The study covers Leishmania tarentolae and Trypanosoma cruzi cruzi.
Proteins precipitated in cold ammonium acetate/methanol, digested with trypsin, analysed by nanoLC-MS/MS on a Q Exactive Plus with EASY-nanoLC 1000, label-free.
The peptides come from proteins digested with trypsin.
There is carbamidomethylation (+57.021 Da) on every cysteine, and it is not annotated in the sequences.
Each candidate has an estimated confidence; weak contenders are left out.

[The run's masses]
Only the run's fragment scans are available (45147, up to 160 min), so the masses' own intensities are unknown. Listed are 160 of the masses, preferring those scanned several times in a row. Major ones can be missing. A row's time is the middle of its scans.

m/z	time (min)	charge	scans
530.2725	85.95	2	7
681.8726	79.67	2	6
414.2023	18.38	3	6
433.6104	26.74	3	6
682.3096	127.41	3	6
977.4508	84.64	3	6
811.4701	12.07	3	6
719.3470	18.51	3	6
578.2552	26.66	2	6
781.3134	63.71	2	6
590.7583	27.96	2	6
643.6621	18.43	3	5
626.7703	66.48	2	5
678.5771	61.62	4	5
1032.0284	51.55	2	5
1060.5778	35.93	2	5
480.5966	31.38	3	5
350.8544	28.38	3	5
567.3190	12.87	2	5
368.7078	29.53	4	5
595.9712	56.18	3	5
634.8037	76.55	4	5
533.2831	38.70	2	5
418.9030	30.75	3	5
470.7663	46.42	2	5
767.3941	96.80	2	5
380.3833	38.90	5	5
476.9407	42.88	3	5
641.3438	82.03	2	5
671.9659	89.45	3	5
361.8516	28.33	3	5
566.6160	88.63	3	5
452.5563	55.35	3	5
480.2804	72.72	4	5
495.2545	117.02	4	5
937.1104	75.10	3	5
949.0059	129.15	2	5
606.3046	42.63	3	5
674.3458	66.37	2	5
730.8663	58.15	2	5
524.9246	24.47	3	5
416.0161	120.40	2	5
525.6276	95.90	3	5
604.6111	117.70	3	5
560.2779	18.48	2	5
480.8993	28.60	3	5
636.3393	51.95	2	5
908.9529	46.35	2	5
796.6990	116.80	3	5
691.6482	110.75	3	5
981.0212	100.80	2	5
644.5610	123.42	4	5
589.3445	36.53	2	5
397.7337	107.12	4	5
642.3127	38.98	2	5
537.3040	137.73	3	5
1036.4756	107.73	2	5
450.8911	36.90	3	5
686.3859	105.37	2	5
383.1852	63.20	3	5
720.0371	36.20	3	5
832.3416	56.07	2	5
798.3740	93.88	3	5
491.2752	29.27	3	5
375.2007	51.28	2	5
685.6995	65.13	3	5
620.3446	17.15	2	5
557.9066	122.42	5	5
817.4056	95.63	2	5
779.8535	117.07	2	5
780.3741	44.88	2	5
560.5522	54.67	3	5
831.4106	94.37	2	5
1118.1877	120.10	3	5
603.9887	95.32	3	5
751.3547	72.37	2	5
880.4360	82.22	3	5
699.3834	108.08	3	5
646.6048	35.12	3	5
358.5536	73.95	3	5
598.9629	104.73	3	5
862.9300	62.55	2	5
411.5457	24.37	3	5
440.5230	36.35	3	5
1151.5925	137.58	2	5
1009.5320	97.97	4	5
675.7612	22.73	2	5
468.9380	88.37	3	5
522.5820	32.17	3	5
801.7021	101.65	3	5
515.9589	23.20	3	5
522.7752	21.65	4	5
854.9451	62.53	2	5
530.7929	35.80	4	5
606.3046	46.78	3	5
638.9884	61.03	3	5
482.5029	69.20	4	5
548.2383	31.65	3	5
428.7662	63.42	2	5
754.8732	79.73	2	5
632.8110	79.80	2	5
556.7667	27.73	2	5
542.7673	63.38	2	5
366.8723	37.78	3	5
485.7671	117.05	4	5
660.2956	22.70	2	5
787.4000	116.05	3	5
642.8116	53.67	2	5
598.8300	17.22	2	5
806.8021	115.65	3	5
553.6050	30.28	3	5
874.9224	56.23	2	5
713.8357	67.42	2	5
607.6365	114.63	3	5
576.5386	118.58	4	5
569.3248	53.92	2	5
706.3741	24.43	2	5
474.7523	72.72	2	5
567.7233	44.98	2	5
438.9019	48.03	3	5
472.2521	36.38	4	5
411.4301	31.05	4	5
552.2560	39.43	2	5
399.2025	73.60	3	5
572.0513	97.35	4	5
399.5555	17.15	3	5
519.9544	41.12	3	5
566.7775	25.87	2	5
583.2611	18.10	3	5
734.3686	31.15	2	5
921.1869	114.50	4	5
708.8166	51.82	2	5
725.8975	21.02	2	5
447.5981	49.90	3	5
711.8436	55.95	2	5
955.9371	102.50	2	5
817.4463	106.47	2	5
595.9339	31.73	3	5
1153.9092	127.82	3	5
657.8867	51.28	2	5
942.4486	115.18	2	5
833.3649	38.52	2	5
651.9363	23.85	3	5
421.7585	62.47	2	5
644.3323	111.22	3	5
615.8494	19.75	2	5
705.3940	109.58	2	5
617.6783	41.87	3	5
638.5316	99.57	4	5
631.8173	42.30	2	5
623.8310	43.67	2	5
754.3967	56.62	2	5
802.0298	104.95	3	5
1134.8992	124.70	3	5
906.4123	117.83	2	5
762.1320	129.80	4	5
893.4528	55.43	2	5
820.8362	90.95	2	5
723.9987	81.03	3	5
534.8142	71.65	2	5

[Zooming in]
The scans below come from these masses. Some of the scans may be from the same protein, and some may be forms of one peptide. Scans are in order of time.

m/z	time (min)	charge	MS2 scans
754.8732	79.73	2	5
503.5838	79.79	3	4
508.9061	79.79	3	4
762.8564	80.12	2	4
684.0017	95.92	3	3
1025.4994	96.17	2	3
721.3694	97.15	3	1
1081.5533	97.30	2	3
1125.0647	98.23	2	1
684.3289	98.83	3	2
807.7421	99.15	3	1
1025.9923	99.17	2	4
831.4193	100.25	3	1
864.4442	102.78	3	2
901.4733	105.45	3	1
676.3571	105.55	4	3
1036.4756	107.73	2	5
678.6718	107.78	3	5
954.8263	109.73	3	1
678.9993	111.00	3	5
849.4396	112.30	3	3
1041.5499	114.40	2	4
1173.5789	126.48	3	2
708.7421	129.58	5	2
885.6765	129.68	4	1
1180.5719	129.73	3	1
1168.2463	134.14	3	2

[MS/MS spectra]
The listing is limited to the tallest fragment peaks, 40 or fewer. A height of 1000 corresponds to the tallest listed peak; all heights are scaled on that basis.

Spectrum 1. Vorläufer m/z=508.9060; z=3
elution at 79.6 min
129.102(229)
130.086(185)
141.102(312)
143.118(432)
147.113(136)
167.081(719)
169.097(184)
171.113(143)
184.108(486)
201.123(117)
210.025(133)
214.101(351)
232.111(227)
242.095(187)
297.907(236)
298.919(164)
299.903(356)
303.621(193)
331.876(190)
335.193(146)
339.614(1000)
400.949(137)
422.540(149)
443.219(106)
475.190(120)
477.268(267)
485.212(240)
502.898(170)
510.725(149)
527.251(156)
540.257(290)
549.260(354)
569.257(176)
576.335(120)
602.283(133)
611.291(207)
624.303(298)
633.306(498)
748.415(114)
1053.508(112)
Peak labels:
ion	m/z
y1-H2O	129.102
y1-NH3	130.086
y1	147.113
a2	232.111
b2-H2O	242.095
y3	335.193
y13+++	422.540
y5	477.268
p-H2O+++	502.898
y11-H2O++	540.257
y11++	549.260
y6	576.335
y13-H2O++	624.303
y13++	633.306
y8	748.415
ID: QMPAPDVATVAATSK, carrying a calcium ion in place of two protons (+37.947 Da) at an undetermined site [90%]

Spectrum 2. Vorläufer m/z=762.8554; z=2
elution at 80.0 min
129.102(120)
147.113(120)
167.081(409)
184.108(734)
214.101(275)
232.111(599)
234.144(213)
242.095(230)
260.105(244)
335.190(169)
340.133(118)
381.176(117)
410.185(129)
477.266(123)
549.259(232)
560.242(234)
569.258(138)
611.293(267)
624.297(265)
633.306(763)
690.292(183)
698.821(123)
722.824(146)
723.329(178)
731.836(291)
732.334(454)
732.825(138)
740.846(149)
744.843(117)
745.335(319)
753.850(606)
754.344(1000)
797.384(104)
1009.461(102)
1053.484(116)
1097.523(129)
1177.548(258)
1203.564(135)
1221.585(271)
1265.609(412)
The same neutral mass as scan 1, at another charge and at about the same time. Shared peaks include that scan's y1, y3, y5, y11++ and y13++.
Peak labels:
ion	m/z
y1-H2O	129.102
y1	147.113
a2	232.111
y2	234.144
b2-H2O	242.095
b2	260.105
y3	335.190
b3-NH3	340.133
b4-H2O	410.185
y5	477.266
y11++	549.259
y13-H2O++	624.297
y13++	633.306
y14++	698.821
p-H2O++	753.850
p-NH3++	754.344
y11	1097.523
y13	1265.609
ID: QMPAPDVATVAATSK + a calcium ion in place of two protons (+37.947 Da) (site open) [90%]

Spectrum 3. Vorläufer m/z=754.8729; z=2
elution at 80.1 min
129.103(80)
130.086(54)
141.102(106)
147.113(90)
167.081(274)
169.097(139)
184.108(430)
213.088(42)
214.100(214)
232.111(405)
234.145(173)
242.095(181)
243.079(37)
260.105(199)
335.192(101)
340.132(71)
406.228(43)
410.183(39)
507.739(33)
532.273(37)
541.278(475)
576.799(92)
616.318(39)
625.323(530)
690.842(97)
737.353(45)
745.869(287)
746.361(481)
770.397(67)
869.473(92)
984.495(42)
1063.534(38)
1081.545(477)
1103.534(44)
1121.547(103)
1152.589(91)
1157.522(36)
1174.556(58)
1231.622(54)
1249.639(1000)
Peak labels: none made
ID: no reliable match

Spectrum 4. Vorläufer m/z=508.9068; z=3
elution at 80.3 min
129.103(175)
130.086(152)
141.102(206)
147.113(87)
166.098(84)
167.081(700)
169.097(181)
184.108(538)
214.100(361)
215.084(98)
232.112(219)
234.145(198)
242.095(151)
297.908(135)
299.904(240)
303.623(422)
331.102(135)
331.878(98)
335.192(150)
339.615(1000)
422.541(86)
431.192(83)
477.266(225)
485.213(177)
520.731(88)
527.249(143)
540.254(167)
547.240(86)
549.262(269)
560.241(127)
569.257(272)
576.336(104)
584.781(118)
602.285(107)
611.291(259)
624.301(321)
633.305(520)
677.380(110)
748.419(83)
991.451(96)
Same neutral mass as scan 2, in a different charge state and at about the same time. The peaks in common include that scan's y1, y2, y3, y5, y11++ and y13++.
Peak labels:
ion	m/z
y1-H2O	129.103
y1-NH3	130.086
y1	147.113
a2	232.112
y2	234.145
b2-H2O	242.095
y3	335.192
y13+++	422.541
y5	477.266
y11-H2O++	540.254
y11++	549.262
y6	576.336
y12++	584.781
y13-H2O++	624.301
y13++	633.305
y7	677.380
y8	748.419
ID: QMPAPDVATVAATSK plus a calcium ion in place of two protons (+37.947 Da), site not determined [90%]

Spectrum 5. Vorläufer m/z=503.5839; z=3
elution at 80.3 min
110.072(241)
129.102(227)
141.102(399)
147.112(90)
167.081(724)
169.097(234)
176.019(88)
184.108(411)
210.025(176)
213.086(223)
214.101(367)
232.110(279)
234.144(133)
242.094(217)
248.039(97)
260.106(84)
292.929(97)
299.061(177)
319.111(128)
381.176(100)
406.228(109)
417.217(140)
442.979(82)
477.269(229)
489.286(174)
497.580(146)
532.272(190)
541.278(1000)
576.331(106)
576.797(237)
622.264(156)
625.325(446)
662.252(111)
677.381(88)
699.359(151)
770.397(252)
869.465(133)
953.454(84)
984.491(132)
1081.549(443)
Compared with scan 1, this peptide measures about 15.97 Da lighter. Recurring here: that scan's y1, y5 and y6. Moved by the same mass, divided by the ion's charge: that scan's y11++ to 541.278, y13++ to 625.325, y13+++ to 417.217.
Peak labels:
ion	m/z
y1-H2O	129.102
int(PA-CO)	141.102
y1	147.112
int(PA)	169.097
a2	232.110
y2	234.144
b2-H2O	242.094
b2	260.106
y4	406.228
y13+++	417.217
y5	477.269
p-H2O+++	497.580
y11-H2O++	532.272
y11++	541.278
y6	576.331
y12++	576.797
y13++	625.325
b6	662.252
y7	677.381
y10	984.491
y11	1081.549
ID: QMPAPDVATVAATSK and a sodium ion in place of a proton (+21.982 Da), position not fixed by the fragments [90%]

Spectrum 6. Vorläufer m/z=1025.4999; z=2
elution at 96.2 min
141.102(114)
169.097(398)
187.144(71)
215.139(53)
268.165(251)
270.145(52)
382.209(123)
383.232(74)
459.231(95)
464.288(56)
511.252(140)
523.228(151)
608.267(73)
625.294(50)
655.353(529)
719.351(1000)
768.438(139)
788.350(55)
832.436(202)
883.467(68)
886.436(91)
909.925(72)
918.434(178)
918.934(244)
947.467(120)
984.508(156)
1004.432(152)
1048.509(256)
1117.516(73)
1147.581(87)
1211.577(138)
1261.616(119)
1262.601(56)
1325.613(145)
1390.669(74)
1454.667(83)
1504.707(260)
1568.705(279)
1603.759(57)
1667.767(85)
Peak labels:
ion	m/z
int(PA-CO)	141.102
int(PA)	169.097
a2	187.144
b2	215.139
int(PAV)	268.165
int(TPA)	270.145
int(PAVN)	382.209
b4	383.232
y4-CH4SO	459.231
b5-H2O	464.288
int(PAVNE)	511.252
y4	523.228
int(PAVNEN)	625.294
y6-CH4SO	655.353
y6	719.351
y7-CH4SO	768.438
y7	832.436
y8-CH4SO	883.467
y16-CH4SO++	886.436
y16-NH3++	909.925
y16++	918.434
y16++ 13C	918.934
y8	947.467
y9-CH4SO	984.508
y9	1048.509
y10-CH4SO	1147.581
y10	1211.577
y11-CH4SO	1261.616
y11	1325.613
y12-CH4SO	1390.669
y12	1454.667
y13-CH4SO	1504.707
y13	1568.705
y14	1667.767
ID: LTPAVNENYTDIPVSNM[Oxidation]R [99%]

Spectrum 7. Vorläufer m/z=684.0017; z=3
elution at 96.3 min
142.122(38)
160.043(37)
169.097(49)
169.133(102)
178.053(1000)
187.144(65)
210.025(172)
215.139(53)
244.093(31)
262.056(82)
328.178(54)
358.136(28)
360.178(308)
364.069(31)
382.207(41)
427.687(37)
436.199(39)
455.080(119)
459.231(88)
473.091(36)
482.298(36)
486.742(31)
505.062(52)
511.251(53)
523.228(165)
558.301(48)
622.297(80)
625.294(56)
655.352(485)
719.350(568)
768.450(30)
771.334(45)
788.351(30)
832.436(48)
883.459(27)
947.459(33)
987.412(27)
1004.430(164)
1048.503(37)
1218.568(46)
The same neutral mass as scan 6, in a different charge state and at about the same time. Recurring here: that scan's b2, y4, y6, y7, y8 and y9.
Peak labels:
ion	m/z
a2	187.144
b2	215.139
y6-CH4SO++	328.178
int(NEN)	358.136
y6++	360.178
int(PAVN)	382.207
y3	436.199
y4-CH4SO	459.231
b5	482.298
int(PAVNE)	511.251
y4	523.228
y5-CH4SO	558.301
y5	622.297
int(PAVNEN)	625.294
y6-CH4SO	655.352
y6	719.350
y7	832.436
y8-CH4SO	883.459
y8	947.459
y9	1048.503
b11	1218.568
ID: LTPAVNENYTDIPVSNM[Oxidation]R [99%]

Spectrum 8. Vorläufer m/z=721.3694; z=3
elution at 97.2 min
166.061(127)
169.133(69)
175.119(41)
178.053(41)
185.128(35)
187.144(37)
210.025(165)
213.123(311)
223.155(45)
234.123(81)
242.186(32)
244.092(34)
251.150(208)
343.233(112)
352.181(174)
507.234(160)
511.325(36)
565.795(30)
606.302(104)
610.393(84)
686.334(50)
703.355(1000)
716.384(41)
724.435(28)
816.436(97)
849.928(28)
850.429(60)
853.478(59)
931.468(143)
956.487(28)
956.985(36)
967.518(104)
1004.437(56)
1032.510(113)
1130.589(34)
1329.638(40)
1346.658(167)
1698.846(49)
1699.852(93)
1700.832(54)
Peak labels:
ion	m/z
y1	175.119
b2	242.186
int(NE)	244.092
b3	343.233
y6++	352.181
y4	507.234
b5	511.325
b10++	565.795
y5	606.302
b6	610.393
y6-NH3	686.334
y6	703.355
b7	724.435
y7	816.436
b8	853.478
y8	931.468
b9	967.518
y9	1032.510
b10	1130.589
b12-NH3	1329.638
b12	1346.658
ID: KLTPAVNENYTDIPVSNMR [99%]

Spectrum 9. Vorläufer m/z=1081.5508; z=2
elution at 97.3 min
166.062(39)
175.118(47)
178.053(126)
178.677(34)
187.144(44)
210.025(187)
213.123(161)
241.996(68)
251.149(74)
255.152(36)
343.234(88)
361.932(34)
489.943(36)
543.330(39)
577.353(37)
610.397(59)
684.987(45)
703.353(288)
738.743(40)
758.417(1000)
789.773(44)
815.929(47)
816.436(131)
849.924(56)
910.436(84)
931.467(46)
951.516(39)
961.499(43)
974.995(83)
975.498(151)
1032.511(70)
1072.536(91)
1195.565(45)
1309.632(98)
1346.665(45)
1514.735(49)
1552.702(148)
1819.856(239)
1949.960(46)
The same neutral mass as scan 8, in a different charge state and at about the same time. Recurring here: scan 8's b3, b6, b12, y1, y6, y7, y8 and y9.
Peak labels:
ion	m/z
y1	175.118
b3	343.234
b6	610.397
y6	703.353
y7	816.436
y16++	910.436
y8	931.467
y9	1032.511
p-H2O++	1072.536
y10	1195.565
y11	1309.632
b12	1346.665
y13	1552.702
y16	1819.856
ID: KLTPAVNENYTDIPVSNMR [99%]

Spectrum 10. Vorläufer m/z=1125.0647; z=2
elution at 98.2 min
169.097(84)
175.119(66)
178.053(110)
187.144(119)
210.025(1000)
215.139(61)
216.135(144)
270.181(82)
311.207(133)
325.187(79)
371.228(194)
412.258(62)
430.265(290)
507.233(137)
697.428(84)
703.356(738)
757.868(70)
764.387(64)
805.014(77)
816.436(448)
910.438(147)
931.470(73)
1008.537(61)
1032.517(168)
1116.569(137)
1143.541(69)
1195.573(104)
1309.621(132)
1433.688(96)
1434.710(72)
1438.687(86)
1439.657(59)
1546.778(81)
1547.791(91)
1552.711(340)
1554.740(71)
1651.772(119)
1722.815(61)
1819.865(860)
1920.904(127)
Against scan 9, the neutral mass is about 87.03 Da heavier. Recurring here: scan 9's y7, y8, y9, y10, y11, y13, y16 and y16++. Shifted by that mass: scan 9's b3 to 430.265 (b4 here), b6 to 697.428 (b7 here), b12 to 1433.688 (b13 here).
Peak labels:
ion	m/z
int(PA)	169.097
y1	175.119
int(LT-CO)	187.144
int(LT)	215.139
b2	216.135
b3-H2O	311.207
b4-H2O	412.258
b4	430.265
y4	507.233
b7	697.428
y6	703.356
y7	816.436
y16++	910.438
y8	931.470
y9	1032.517
y10	1195.573
y11	1309.621
b13	1433.688
b14	1546.778
b14 13C	1547.791
y13	1552.711
y14	1651.772
y15	1722.815
y16	1819.865
y17	1920.904
ID: SKLTPAVNENYTDIPVSNMR [99%]

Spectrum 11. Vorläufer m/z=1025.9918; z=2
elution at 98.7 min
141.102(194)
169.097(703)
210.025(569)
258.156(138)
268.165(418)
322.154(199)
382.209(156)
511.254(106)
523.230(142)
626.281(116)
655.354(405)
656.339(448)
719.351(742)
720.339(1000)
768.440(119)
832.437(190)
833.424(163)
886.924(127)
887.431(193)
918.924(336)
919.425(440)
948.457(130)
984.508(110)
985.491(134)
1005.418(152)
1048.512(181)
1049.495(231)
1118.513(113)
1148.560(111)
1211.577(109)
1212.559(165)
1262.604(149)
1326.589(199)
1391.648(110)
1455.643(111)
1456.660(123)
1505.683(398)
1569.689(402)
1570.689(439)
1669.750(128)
Peak labels:
ion	m/z
y2-CH4SO	258.156
int(PAV)	268.165
y2	322.154
int(PAVN)	382.209
int(PAVNE)	511.254
y6-CH4SO	656.339
y6	720.339
y7	833.424
y16-CH4SO++	886.924
y16-CH4SO++ 13C	887.431
y16++	918.924
y16++ 13C	919.425
y8	948.457
y9-CH4SO	985.491
y9	1049.495
y10-CH4SO	1148.560
y10	1212.559
y11-CH4SO	1262.604
y11	1326.589
y12-CH4SO	1391.648
y12	1455.643
y13-CH4SO	1505.683
y13	1569.689
y13 13C	1570.689
ID: LTPAVNENYTDIPVSN[Deamidated]M[Oxidation]R [25%]; LTPAVNEN[Deamidated]YTDIPVSNM[Oxidation]R [20%]

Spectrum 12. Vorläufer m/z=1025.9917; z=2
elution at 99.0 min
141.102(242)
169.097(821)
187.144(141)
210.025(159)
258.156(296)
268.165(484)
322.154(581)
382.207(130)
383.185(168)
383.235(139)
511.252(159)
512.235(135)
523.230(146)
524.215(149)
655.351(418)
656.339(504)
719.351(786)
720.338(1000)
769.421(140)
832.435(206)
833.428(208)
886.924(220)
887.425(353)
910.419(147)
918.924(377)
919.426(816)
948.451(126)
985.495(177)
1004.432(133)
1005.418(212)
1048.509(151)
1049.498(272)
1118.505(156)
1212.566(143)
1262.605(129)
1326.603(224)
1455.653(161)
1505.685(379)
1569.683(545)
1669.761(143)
Relative to scan 6, this peptide measures about 0.98 Da heavier. Shared peaks include that scan's b4. Moved by the same mass: that scan's y4 to 524.215, y6 to 720.338, y7 to 833.428, y8 to 948.451, y9 to 1049.498.
Peak labels:
ion	m/z
a2	187.144
y2-CH4SO	258.156
int(PAV)	268.165
y2	322.154
int(PAVN)	382.207
b4	383.235
int(PAVNE)	511.252
y4	524.215
y6-CH4SO	656.339
y6	720.338
y7-CH4SO	769.421
y7	833.428
y16-CH4SO++	886.924
y16-CH4SO++ 13C	887.425
y16-NH3++	910.419
y16++	918.924
y16++ 13C	919.426
y8	948.451
y9-CH4SO	985.495
y9	1049.498
y10	1212.566
y11-CH4SO	1262.605
y11	1326.603
y12	1455.653
y13-CH4SO	1505.685
y13	1569.683
ID: LTPAVNENYTDIPVSN[Deamidated]M[Oxidation]R [98%]

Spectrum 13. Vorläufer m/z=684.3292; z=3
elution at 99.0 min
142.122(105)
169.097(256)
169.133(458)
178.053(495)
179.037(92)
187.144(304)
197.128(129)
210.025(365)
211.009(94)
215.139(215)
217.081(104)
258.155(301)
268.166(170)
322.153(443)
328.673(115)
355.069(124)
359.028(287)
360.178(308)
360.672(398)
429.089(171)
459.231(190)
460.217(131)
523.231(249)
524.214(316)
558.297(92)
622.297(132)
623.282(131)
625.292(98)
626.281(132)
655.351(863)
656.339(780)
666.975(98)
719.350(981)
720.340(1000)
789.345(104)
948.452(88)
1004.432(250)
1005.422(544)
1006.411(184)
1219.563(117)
Same neutral mass as scan 12, in a different charge state and at about the same time. Shared peaks include that scan's y2, y4, y6 and y8.
Peak labels:
ion	m/z
a2	187.144
b2-H2O	197.128
b2	215.139
y2-CH4SO	258.155
int(PAV)	268.166
y2	322.153
y6-CH4SO++	328.673
y6++	360.672
y4-CH4SO	460.217
y4	524.214
y5	623.282
int(PAVNEN)	625.292
y6-CH4SO	656.339
y6	720.340
y8	948.452
ID: LTPAVNENYTDIPVSN[Deamidated]M[Oxidation]R [80%]

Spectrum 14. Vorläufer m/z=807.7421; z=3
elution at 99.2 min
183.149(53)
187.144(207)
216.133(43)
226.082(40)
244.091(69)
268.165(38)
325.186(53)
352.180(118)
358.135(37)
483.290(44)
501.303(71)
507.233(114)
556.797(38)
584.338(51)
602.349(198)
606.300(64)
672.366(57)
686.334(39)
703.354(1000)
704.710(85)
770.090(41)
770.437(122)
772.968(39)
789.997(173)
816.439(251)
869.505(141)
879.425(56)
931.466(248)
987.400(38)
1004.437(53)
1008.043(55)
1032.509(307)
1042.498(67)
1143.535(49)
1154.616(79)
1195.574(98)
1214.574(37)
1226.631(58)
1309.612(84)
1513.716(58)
Against scan 10, the neutral mass is about 172.09 Da heavier. Recurring here: that scan's y4, y6, y7, y8, y9, y10 and y11. Shifted by that mass: that scan's b4 to 602.349 (b6 here), b7 to 869.505 (b9 here).
Peak labels:
ion	m/z
int(SK)	216.133
int(NE-H2O)	226.082
int(NE)	244.091
int(PAV)	268.165
y6++	352.180
int(NEN)	358.135
b5-H2O	483.290
b5	501.303
y4	507.233
b11++	556.797
b6-H2O	584.338
b6	602.349
y5	606.300
y6-NH3	686.334
y6	703.354
b8	770.437
y7	816.439
b9	869.505
y8	931.466
y9	1032.509
y10	1195.574
b12	1226.631
y11	1309.612
ID: ATSKLTPAVNENYTDIPVSNMR [99%]

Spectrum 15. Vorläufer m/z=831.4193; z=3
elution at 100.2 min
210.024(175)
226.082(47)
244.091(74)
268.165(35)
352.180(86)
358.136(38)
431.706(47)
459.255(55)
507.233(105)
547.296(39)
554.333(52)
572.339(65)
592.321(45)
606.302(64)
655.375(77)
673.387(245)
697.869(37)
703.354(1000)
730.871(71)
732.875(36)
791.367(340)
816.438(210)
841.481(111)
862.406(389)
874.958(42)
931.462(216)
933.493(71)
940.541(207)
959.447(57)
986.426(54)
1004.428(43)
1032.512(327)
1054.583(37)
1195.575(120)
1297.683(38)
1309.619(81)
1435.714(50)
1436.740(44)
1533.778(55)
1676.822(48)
Against scan 14, the neutral mass is about 71.03 Da heavier. Shared peaks include scan 14's y5, y6, y6++, y7, y8, y9, y10 and y11. Shifted by that mass, divided by the ion's charge: that scan's b5 to 572.339 (b6 here), b6 to 673.387 (b7 here), b8 to 841.481 (b9 here), b9 to 940.541 (b10 here), b11++ to 592.321 (b12++ here).
Peak labels:
ion	m/z
int(NE-H2O)	226.082
int(NE)	244.091
int(PAV)	268.165
y6++	352.180
int(NEN)	358.136
b5	459.255
y4	507.233
b6-H2O	554.333
b6	572.339
b12++	592.321
y5	606.302
b7-H2O	655.375
b7	673.387
y6	703.354
b14++	730.871
y7	816.438
b9	841.481
y8	931.462
b10	940.541
y9	1032.512
b11	1054.583
y10	1195.575
b13	1297.683
y11	1309.619
b16	1676.822
ID: AATSKLTPAVNENYTDIPVSNMR [99%]

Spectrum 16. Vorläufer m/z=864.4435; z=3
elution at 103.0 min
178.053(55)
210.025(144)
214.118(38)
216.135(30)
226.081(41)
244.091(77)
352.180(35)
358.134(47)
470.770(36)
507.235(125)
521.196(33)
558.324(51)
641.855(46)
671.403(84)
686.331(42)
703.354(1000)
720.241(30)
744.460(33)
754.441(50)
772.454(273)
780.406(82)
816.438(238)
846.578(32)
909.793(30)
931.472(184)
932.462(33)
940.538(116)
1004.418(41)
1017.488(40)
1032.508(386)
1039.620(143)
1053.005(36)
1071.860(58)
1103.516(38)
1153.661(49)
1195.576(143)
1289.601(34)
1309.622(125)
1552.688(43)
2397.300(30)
Against scan 15, the neutral mass is about 99.07 Da heavier. Recurring here: scan 15's y4, y6, y6++, y7, y8, y9, y10 and y11. Moved by the same mass: scan 15's b5 to 558.324 (b6 here), b6 to 671.403 (b7 here), b7 to 772.454 (b8 here), b9 to 940.538 (b10 here), b10 to 1039.620 (b11 here).
Peak labels:
ion	m/z
int(VN)	214.118
int(SK)	216.135
int(NE-H2O)	226.081
int(NE)	244.091
y6++	352.180
int(NEN)	358.134
b10++	470.770
y4	507.235
int(NENY)	521.196
b6	558.324
b13++	641.855
b7	671.403
y6-NH3	686.331
y6	703.354
a8	744.460
b8-H2O	754.441
b8	772.454
b15++	780.406
y7	816.438
y8	931.472
b10	940.538
y18++	1017.488
y9	1032.508
b11	1039.620
b12	1153.661
y10	1195.576
y11	1309.622
y13	1552.688
ID: VAATSKLTPAVNENYTDIPVSNMR [99%]

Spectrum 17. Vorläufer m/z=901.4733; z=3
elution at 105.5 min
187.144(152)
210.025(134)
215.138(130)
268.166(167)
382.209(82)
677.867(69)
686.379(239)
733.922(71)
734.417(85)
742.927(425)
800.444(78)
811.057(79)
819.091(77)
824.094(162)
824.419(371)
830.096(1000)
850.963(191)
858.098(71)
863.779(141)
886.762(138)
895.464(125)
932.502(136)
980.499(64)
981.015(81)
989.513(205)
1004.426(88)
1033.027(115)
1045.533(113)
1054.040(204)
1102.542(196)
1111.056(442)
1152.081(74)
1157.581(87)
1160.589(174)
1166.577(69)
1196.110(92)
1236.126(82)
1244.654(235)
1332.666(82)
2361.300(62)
Peak labels:
ion	m/z
a2	187.144
b2	215.138
int(PAV)	268.166
int(PAVN)	382.209
y12-NH3++	677.867
y12++	686.379
y13-H2O++	733.922
y13-NH3++	734.417
y13++	742.927
y14++	800.444
y22+++	830.096
y15++	850.963
y23+++	863.779
p-H2O+++	895.464
y16++	932.502
y17-H2O++	980.499
y17-NH3++	981.015
y17++	989.513
y18-NH3++	1045.533
y18++	1054.040
y19-NH3++	1102.542
y19++	1111.056
y20-NH3++	1152.081
y20++	1160.589
y21++	1196.110
y22-NH3++	1236.126
y22++	1244.654
ID: LTPAVNENYTDIPVSNMRATIARR [90%]

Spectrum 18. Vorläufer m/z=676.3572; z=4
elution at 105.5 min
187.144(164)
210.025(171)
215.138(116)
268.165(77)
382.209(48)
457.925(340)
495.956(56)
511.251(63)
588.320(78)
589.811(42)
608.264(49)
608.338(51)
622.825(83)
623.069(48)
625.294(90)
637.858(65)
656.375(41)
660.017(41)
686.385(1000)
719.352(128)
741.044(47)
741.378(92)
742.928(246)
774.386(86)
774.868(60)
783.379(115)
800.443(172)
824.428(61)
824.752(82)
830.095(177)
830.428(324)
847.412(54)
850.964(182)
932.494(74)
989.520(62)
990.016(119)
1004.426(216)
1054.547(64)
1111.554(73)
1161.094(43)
Same neutral mass as scan 17, in a different charge state and at about the same time. Shared peaks include that scan's b2, y12++, y13++, y14++, y15++, y16++, y17++ and y22+++.
Peak labels:
ion	m/z
a2	187.144
b2	215.138
int(PAV)	268.165
int(PAVN)	382.209
y12+++	457.925
int(PAVNE)	511.251
y10++	588.320
y22++++	622.825
int(PAVNEN)	625.294
y11++	637.858
y17+++	660.017
y12++	686.385
y19+++	741.044
y19+++ 13C	741.378
y13++	742.928
y14++	800.443
y22+++	830.095
y22+++ 13C	830.428
y15++	850.964
y16++	932.494
y17++	989.520
y17++ 13C	990.016
ID: LTPAVNENYTDIPVSNMRATIARR [90%]

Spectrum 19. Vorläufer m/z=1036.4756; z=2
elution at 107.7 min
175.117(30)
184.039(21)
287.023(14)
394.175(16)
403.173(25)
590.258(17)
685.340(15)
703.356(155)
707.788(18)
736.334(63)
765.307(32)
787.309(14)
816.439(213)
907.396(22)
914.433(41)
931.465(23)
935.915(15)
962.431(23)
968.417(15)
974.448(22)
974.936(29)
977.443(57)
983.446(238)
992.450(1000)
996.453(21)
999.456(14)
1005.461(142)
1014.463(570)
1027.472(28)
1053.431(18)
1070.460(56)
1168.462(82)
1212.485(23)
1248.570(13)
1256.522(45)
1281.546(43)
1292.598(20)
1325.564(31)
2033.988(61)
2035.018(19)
Peak labels:
ion	m/z
y1	175.117
y3-NH3	403.173
y6-H2O	685.340
y6	703.356
y13-NH3++	787.309
y7	816.439
p-H2O++	1027.472
y9-NH3	1053.431
y9	1070.460
b11	1256.522
ID: LTPAVNENYTDIPVSNMR with a potassium ion in place of a proton (+37.956 Da); the site is not settled [40%]

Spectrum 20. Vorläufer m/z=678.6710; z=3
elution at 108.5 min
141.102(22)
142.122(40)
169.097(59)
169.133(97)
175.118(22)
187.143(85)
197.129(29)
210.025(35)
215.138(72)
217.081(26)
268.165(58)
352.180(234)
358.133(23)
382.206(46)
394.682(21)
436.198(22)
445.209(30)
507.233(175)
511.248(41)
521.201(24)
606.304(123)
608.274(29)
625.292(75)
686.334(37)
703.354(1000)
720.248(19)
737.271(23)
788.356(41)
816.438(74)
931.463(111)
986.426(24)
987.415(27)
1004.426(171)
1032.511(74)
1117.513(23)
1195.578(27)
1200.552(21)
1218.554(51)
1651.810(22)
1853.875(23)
Against scan 7, the neutral mass is about 15.99 Da lighter. Recurring here: scan 7's b2 and b11. Moved by the same mass, divided by the ion's charge: that scan's y4 to 507.233, y5 to 606.304, y6 to 703.354, y6++ to 352.180, y7 to 816.438.
Peak labels:
ion	m/z
int(PA-CO)	141.102
int(PA)	169.097
y1	175.118
a2	187.143
b2-H2O	197.129
b2	215.138
int(TD)	217.081
int(PAV)	268.165
y6++	352.180
int(NEN)	358.133
int(PAVN)	382.206
y4	507.233
int(PAVNE)	511.248
int(NENY)	521.201
y5	606.304
int(PAVNEN)	625.292
y6-NH3	686.334
y6	703.354
y7	816.438
y8	931.463
y9	1032.511
y10	1195.578
b11-H2O	1200.552
b11	1218.554
ID: LTPAVNENYTDIPVSNMR [98%]

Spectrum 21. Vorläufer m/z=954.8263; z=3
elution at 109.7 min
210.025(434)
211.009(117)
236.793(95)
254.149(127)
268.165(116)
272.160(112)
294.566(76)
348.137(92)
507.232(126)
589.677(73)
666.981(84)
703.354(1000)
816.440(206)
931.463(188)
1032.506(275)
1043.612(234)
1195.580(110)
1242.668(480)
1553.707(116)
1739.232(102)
Compared with scan 16, the neutral mass is about 271.15 Da heavier. Shared peaks include scan 16's y4, y6, y7, y8, y9 and y10. Shifted by that mass: scan 16's b8 to 1043.612 (b11 here).
Peak labels:
ion	m/z
b3-H2O	254.149
int(PAV)	268.165
b3	272.160
y4	507.232
y6	703.354
y7	816.440
y8	931.463
y9	1032.506
b11	1043.612
y10	1195.580
ID: VATVAATSKLTPAVNENYTDIPVSNMR [90%]

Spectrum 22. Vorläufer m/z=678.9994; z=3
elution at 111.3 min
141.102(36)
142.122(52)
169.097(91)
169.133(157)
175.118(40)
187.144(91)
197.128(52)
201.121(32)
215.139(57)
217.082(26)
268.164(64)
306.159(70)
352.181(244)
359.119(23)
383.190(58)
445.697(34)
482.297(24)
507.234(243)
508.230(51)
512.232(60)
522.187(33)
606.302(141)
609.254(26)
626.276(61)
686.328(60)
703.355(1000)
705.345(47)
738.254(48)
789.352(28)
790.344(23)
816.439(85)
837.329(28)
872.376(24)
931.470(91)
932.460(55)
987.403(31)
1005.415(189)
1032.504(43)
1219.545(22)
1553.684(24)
Compared with scan 20, this peptide measures about 0.99 Da heavier. Shared peaks include scan 20's y1, y4, y5, y6, y6++, y7, y8 and y9. Moved by the same mass: scan 20's b11 to 1219.545.
Peak labels:
ion	m/z
int(PA-CO)	141.102
int(PA)	169.097
y1	175.118
a2	187.144
b2-H2O	197.128
b2	215.139
int(TD)	217.082
int(PAV)	268.164
y2	306.159
y6++	352.181
int(N[Deamidated]EN)	359.119
int(PAVN[Deamidated])	383.190
b5	482.297
y4	507.234
int(PAVN[Deamidated]E)	512.232
y5	606.302
int(PAVN[Deamidated]EN)	626.276
y6-NH3	686.328
y6	703.355
y7	816.439
y8	931.470
y9	1032.504
b11	1219.545
y13	1553.684
ID: LTPAVN[Deamidated]ENYTDIPVSNMR [50%]; LTPAVNEN[Deamidated]YTDIPVSNMR [45%]

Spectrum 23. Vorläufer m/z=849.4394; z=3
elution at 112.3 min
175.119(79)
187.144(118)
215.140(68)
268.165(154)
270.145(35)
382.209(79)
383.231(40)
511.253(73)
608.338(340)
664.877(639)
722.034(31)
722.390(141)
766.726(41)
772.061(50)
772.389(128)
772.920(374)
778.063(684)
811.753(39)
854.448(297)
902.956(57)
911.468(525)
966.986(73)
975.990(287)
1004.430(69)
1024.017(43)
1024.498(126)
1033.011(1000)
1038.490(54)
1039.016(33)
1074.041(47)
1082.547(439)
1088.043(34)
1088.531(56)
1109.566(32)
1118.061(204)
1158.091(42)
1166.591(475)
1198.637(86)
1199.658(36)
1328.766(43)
Compared with scan 17, this peptide measures about 156.10 Da lighter. The peaks in common include scan 17's b2. Shifted by that mass, divided by the ion's charge: that scan's y12++ to 608.338 (y11++ here), y13++ to 664.877 (y12++ here), y14++ to 722.390 (y13++ here), y15++ to 772.920 (y14++ here), y16++ to 854.448 (y15++ here).
Peak labels:
ion	m/z
y1	175.119
a2	187.144
b2	215.140
int(PAV)	268.165
int(TPA)	270.145
int(PAVN)	382.209
b4	383.231
int(PAVNE)	511.253
y11++	608.338
y12++	664.877
y13++	722.390
y14++	772.920
y21+++	778.063
y15++	854.448
y16-NH3++	902.956
y16++	911.468
y17-H2O++	966.986
y17++	975.990
y18-H2O++	1024.017
y18-NH3++	1024.498
y18++	1033.011
y19-NH3++	1074.041
y19++	1082.547
y20++	1118.061
y21++	1166.591
y11-NH3	1198.637
ID: LTPAVNENYTDIPVSNMRATIAR [99%]

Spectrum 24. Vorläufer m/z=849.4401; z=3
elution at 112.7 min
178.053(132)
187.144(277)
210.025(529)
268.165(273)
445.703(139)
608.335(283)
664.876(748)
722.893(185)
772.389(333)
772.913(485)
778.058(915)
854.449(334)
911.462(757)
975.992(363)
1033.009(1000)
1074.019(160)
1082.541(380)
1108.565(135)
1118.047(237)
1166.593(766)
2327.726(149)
Same precursor as scan 23 and at about the same time. Shared peaks include that scan's y15++, y16++, y17++, y18++, y19++, y20++, y21++ and y21+++.
Peak labels:
ion	m/z
a2	187.144
int(PAV)	268.165
y11++	608.335
y12++	664.876
y14++	772.913
y21+++	778.058
y15++	854.449
y16++	911.462
y17++	975.992
y18++	1033.009
y19-NH3++	1074.019
y19++	1082.541
y20++	1118.047
y21++	1166.593
ID: LTPAVNENYTDIPVSNMRATIAR [90%]

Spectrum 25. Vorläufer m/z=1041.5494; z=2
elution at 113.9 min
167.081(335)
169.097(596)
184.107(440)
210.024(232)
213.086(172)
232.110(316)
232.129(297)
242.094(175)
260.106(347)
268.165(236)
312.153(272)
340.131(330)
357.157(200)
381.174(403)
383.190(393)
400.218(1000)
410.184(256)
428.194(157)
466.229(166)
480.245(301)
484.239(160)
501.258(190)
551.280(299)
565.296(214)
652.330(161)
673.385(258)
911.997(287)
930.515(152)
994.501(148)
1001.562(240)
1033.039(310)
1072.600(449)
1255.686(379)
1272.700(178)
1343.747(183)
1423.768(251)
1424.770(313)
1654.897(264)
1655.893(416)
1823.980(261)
Relative to scan 2, this peptide measures about 557.39 Da heavier. The peaks in common include scan 2's b2. Shifted by that mass, divided by the ion's charge: scan 2's y11 to 1654.897 (y17 here), y13++ to 911.997 (y19++ here).
Peak labels:
ion	m/z
int(PA)	169.097
int(PD)	213.086
a2	232.110
y2	232.129
b2-H2O	242.094
b2	260.106
int(PAV)	268.165
int(PDV)	312.153
b3-NH3	340.131
b3	357.157
int(PAPD)	381.174
y4-NH3	383.190
y4	400.218
b4-H2O	410.184
b4	428.194
int(PAPDV)	480.245
y5-NH3	484.239
int(PAPDVA)	551.280
y19++	911.997
y9	930.515
y10	1001.562
p-NH3++	1033.039
y11	1072.600
y13-NH3	1255.686
y13	1272.700
y14	1343.747
y17	1654.897
y17 13C	1655.893
ID: QMPAPDVATVAATSKLTPAVN [99%]

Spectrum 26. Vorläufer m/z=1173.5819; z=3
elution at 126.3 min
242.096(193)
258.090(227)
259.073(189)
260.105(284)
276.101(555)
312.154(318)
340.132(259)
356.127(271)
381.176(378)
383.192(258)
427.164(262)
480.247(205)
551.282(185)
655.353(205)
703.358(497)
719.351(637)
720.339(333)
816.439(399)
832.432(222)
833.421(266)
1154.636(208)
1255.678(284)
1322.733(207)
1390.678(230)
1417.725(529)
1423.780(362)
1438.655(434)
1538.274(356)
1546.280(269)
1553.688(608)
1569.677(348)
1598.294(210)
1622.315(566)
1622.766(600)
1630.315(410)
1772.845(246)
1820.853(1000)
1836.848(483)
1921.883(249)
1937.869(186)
Peak labels:
ion	m/z
b2-H2O	258.090
b2-NH3	259.073
b2	276.101
int(PDV)	312.154
b3-NH3	356.127
int(PAPD)	381.176
int(APDV)	383.192
b4-NH3	427.164
int(PAPDV)	480.247
int(PAPDVA)	551.282
y6	703.358
y7	816.439
y12	1438.655
y29++	1538.274
y13	1553.688
b31-H2O++	1598.294
y31++	1622.315
y16	1820.853
y17	1921.883
ID: QM[Oxidation]PAPDVATVAATSKLTPAVN[Deamidated]ENYTDIPVSNMR [85%]

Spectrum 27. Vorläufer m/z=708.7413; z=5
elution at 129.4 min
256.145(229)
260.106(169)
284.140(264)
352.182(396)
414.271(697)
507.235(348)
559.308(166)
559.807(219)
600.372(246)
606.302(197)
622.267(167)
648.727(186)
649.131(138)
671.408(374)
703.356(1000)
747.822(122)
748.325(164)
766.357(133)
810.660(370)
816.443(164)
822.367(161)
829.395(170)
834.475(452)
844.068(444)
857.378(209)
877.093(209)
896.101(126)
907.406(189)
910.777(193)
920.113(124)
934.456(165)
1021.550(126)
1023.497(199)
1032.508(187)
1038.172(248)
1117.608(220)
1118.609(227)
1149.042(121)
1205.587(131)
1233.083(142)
Peak labels:
ion	m/z
b2	260.106
y6++	352.182
y4	507.235
y5	606.302
b6-H2O	622.267
y6	703.356
y7	816.443
y23+++	844.068
y24+++	877.093
y25+++	910.777
y26+++	934.456
y9	1032.508
y29+++	1038.172
ID: QMPAPDVATVAATSKLTPAVNENYTDIPVSNMR plus a calcium ion in place of two protons (+37.947 Da), site not determined [40%]

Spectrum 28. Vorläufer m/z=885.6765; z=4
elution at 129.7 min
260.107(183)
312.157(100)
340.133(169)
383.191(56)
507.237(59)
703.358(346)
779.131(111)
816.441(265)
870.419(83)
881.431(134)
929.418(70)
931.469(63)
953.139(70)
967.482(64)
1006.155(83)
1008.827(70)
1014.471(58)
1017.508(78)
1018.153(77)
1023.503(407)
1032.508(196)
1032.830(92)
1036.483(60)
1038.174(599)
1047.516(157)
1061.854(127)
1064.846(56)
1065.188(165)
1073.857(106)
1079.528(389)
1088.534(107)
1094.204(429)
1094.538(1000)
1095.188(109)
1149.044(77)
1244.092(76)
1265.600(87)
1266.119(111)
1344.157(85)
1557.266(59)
Peak labels:
ion	m/z
b2	260.107
int(PDV)	312.157
b3-NH3	340.133
int(APDV)	383.191
y4	507.237
y6	703.358
y7	816.441
p-NH3++++	881.431
y16++	929.418
y8	931.469
y27+++	967.482
y9	1032.508
y18++	1036.483
y29+++	1038.174
y30+++	1061.854
y31+++	1094.204
y31+++ 13C	1094.538
y23++	1265.600
ID: QMPAPDVATVAATSKLTPAVNENYTDIPVSNMR with a calcium ion in place of two protons (+37.947 Da) (unlocalised) [40%]

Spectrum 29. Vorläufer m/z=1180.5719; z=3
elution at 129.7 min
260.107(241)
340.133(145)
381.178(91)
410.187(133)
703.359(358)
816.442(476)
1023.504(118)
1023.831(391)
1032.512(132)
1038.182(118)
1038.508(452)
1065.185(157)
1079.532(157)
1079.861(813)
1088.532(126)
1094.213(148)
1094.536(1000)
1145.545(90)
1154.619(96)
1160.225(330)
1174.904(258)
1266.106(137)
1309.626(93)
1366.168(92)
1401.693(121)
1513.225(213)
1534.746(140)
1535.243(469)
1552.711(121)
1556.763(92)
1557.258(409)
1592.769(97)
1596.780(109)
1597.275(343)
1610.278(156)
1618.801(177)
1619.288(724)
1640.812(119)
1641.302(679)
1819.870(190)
Peak labels: none made
ID: no peptide assigned

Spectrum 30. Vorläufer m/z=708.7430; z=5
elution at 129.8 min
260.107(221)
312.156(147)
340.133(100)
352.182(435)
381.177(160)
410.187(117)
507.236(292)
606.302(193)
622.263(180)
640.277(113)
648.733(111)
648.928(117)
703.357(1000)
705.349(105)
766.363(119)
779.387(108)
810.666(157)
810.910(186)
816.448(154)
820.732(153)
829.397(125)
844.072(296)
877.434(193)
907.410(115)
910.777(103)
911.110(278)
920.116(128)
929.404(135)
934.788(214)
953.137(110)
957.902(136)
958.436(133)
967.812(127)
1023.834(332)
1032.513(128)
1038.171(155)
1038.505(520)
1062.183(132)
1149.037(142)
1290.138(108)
Peak labels:
ion	m/z
b2	260.107
int(PDV)	312.156
b3-NH3	340.133
y6++	352.182
int(PAPD)	381.177
b4-H2O	410.187
y4	507.236
y5	606.302
b6-H2O	622.263
b6	640.277
y6	703.357
y7	816.448
y23+++	844.072
y25+++	910.777
y25+++ 13C	911.110
y16++	929.404
y9	1032.513
y29+++	1038.171
y29+++ 13C	1038.505
ID: QMPAPDVATVAATSKLTPAVNENYTDIPVSNMR with a calcium ion in place of two protons (+37.947 Da) (unlocalised) [40%]

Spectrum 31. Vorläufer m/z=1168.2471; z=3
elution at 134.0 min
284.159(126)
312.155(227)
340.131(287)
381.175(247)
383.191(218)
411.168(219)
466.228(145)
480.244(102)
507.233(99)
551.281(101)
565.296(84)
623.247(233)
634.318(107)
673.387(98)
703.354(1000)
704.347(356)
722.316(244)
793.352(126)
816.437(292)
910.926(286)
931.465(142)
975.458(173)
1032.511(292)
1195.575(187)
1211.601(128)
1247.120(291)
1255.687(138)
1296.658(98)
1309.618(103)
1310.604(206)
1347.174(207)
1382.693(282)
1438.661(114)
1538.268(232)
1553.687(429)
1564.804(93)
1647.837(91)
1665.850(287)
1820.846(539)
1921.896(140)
Compared with scan 26, this peptide measures about 16.00 Da lighter. Shared peaks include scan 26's y6, y7, y12, y13, y16, y17 and y29++.
Peak labels:
ion	m/z
int(PVS)	284.159
int(PDV)	312.155
b3-NH3	340.131
int(PAPD)	381.175
int(APDV)	383.191
b4-NH3	411.168
int(PAPDV)	480.244
y4	507.233
int(PAPDVA)	551.281
b6-NH3	623.247
y6	703.354
b7-NH3	722.316
b8-NH3	793.352
y7	816.437
y16++	910.926
y8	931.465
y9	1032.511
y10	1195.575
y22++	1211.601
y23++	1247.120
y24++	1296.658
y11	1309.618
y25++	1347.174
y26++	1382.693
y12	1438.661
y29++	1538.268
y13	1553.687
b16-NH3	1564.804
b17-NH3	1665.850
y16	1820.846
y17	1921.896
ID: QMPAPDVATVAATSKLTPAVN[Deamidated]ENYTDIPVSNMR [95%]; QMPAPDVATVAATSKLTPAVNEN[Deamidated]YTDIPVSNMR [5%]

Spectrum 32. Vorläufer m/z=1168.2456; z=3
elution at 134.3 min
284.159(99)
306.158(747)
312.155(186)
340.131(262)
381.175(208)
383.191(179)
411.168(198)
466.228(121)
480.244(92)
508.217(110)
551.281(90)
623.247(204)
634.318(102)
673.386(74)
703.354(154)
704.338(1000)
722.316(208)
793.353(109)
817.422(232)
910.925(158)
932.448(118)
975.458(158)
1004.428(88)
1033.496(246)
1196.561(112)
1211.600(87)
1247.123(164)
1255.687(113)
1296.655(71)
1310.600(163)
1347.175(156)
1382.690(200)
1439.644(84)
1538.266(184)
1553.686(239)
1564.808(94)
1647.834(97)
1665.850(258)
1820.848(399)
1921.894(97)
The same precursor as scan 31 and at about the same time. A modification may sit on another residue here, which would move the fragments between the two sites. Shared peaks include scan 31's y16++, y17, y22++, y23++, y24++, y25++, y26++ and y29++.
Peak labels:
ion	m/z
int(PVS)	284.159
y2	306.158
int(PDV)	312.155
b3-NH3	340.131
int(PAPD)	381.175
int(APDV)	383.191
b4-NH3	411.168
int(PAPDV)	480.244
y4	508.217
int(PAPDVA)	551.281
b6-NH3	623.247
y6	704.338
b7-NH3	722.316
b8-NH3	793.353
y7	817.422
y16++	910.925
y8	932.448
y9	1033.496
y10	1196.561
y22++	1211.600
y23++	1247.123
y24++	1296.655
y11	1310.600
y25++	1347.175
y26++	1382.690
y12	1439.644
y29++	1538.266
y13	1553.686
b16-NH3	1564.808
b17-NH3	1665.850
y16	1820.848
y17	1921.894
ID: QMPAPDVATVAATSKLTPAVNENYTDIPVSN[Deamidated]MR [99%]

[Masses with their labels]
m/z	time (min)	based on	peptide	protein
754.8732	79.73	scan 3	unknown	-
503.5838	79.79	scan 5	QMPAPDVATVAATSK with a sodium ion in place of a proton (+21.982 Da) (unlocalised)	dihydrolipoyllysine-residue acetyltransferase (A0A7J6Y4U5)
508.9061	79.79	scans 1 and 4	QMPAPDVATVAATSK, carrying a calcium ion in place of two protons (+37.947 Da) at an undetermined site	dihydrolipoyllysine-residue acetyltransferase (A0A7J6Y4U5)
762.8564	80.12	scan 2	QMPAPDVATVAATSK with a calcium ion in place of two protons (+37.947 Da) (unlocalised)	dihydrolipoyllysine-residue acetyltransferase (A0A7J6Y4U5)
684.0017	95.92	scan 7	LTPAVNENYTDIPVSNM[Oxidation]R	dihydrolipoyllysine-residue acetyltransferase (A0A7J6Y4U5)
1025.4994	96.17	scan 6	LTPAVNENYTDIPVSNM[Oxidation]R	dihydrolipoyllysine-residue acetyltransferase (A0A7J6Y4U5)
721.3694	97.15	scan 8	KLTPAVNENYTDIPVSNMR	dihydrolipoyllysine-residue acetyltransferase (A0A7J6Y4U5)
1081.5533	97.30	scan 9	KLTPAVNENYTDIPVSNMR	dihydrolipoyllysine-residue acetyltransferase (A0A7J6Y4U5)
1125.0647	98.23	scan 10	SKLTPAVNENYTDIPVSNMR	dihydrolipoyllysine-residue acetyltransferase (A0A7J6Y4U5)
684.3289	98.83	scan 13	LTPAVNENYTDIPVSN[Deamidated]M[Oxidation]R (uncertain)	dihydrolipoyllysine-residue acetyltransferase (A0A7J6Y4U5), if the peptide is right
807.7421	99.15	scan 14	ATSKLTPAVNENYTDIPVSNMR	dihydrolipoyllysine-residue acetyltransferase (A0A7J6Y4U5)
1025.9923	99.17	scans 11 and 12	LTPAVNENYTDIPVSN[Deamidated]M[Oxidation]R	dihydrolipoyllysine-residue acetyltransferase (A0A7J6Y4U5)
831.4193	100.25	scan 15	AATSKLTPAVNENYTDIPVSNMR	dihydrolipoyllysine-residue acetyltransferase (A0A7J6Y4U5)
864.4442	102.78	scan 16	VAATSKLTPAVNENYTDIPVSNMR	dihydrolipoyllysine-residue acetyltransferase (A0A7J6Y4U5)
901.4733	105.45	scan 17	LTPAVNENYTDIPVSNMRATIARR	dihydrolipoyllysine-residue acetyltransferase (A0A7J6Y4U5)
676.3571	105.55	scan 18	LTPAVNENYTDIPVSNMRATIARR	dihydrolipoyllysine-residue acetyltransferase (A0A7J6Y4U5)
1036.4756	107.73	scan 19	LTPAVNENYTDIPVSNMR + a potassium ion in place of a proton (+37.956 Da) (site open) (only a guess)	dihydrolipoyllysine-residue acetyltransferase (A0A7J6Y4U5), if the peptide is right
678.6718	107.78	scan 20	LTPAVNENYTDIPVSNMR	dihydrolipoyllysine-residue acetyltransferase (A0A7J6Y4U5)
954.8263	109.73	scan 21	VATVAATSKLTPAVNENYTDIPVSNMR	dihydrolipoyllysine-residue acetyltransferase (A0A7J6Y4U5)
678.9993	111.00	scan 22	LTPAVN[Deamidated]ENYTDIPVSNMR (site uncertain)	dihydrolipoyllysine-residue acetyltransferase (A0A7J6Y4U5)
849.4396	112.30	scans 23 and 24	LTPAVNENYTDIPVSNMRATIAR	dihydrolipoyllysine-residue acetyltransferase (A0A7J6Y4U5)
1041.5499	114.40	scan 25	QMPAPDVATVAATSKLTPAVN	dihydrolipoyllysine-residue acetyltransferase (A0A7J6Y4U5)
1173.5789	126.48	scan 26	QM[Oxidation]PAPDVATVAATSKLTPAVN[Deamidated]ENYTDIPVSNMR	dihydrolipoyllysine-residue acetyltransferase (A0A7J6Y4U5)
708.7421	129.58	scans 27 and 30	QMPAPDVATVAATSKLTPAVNENYTDIPVSNMR, carrying a calcium ion in place of two protons (+37.947 Da) at an undetermined site (only a guess)	dihydrolipoyllysine-residue acetyltransferase (A0A7J6Y4U5), if the peptide is right
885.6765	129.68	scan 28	QMPAPDVATVAATSKLTPAVNENYTDIPVSNMR with a calcium ion in place of two protons (+37.947 Da) (unlocalised) (only a guess)	dihydrolipoyllysine-residue acetyltransferase (A0A7J6Y4U5), if the peptide is right
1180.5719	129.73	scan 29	unknown	-
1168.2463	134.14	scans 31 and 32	QMPAPDVATVAATSKLTPAVNENYTDIPVSN[Deamidated]MR	dihydrolipoyllysine-residue acetyltransferase (A0A7J6Y4U5)

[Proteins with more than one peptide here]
- Scans 1, 2, 4, 5, 6, 7, 8, 9, 10, 12, 14, 15, 16, 17, 18, 20, 21, 22, 23, 24, 25, 26, 31 and 32: 12 peptides of dihydrolipoyllysine-residue acetyltransferase (ECC02_005820, A0A7J6Y4U5, Trypanosoma cruzi). These scans cover residues 214-252 of its 471 residues. Scans 11, 13, 19, 27, 28 and 30 may belong here too.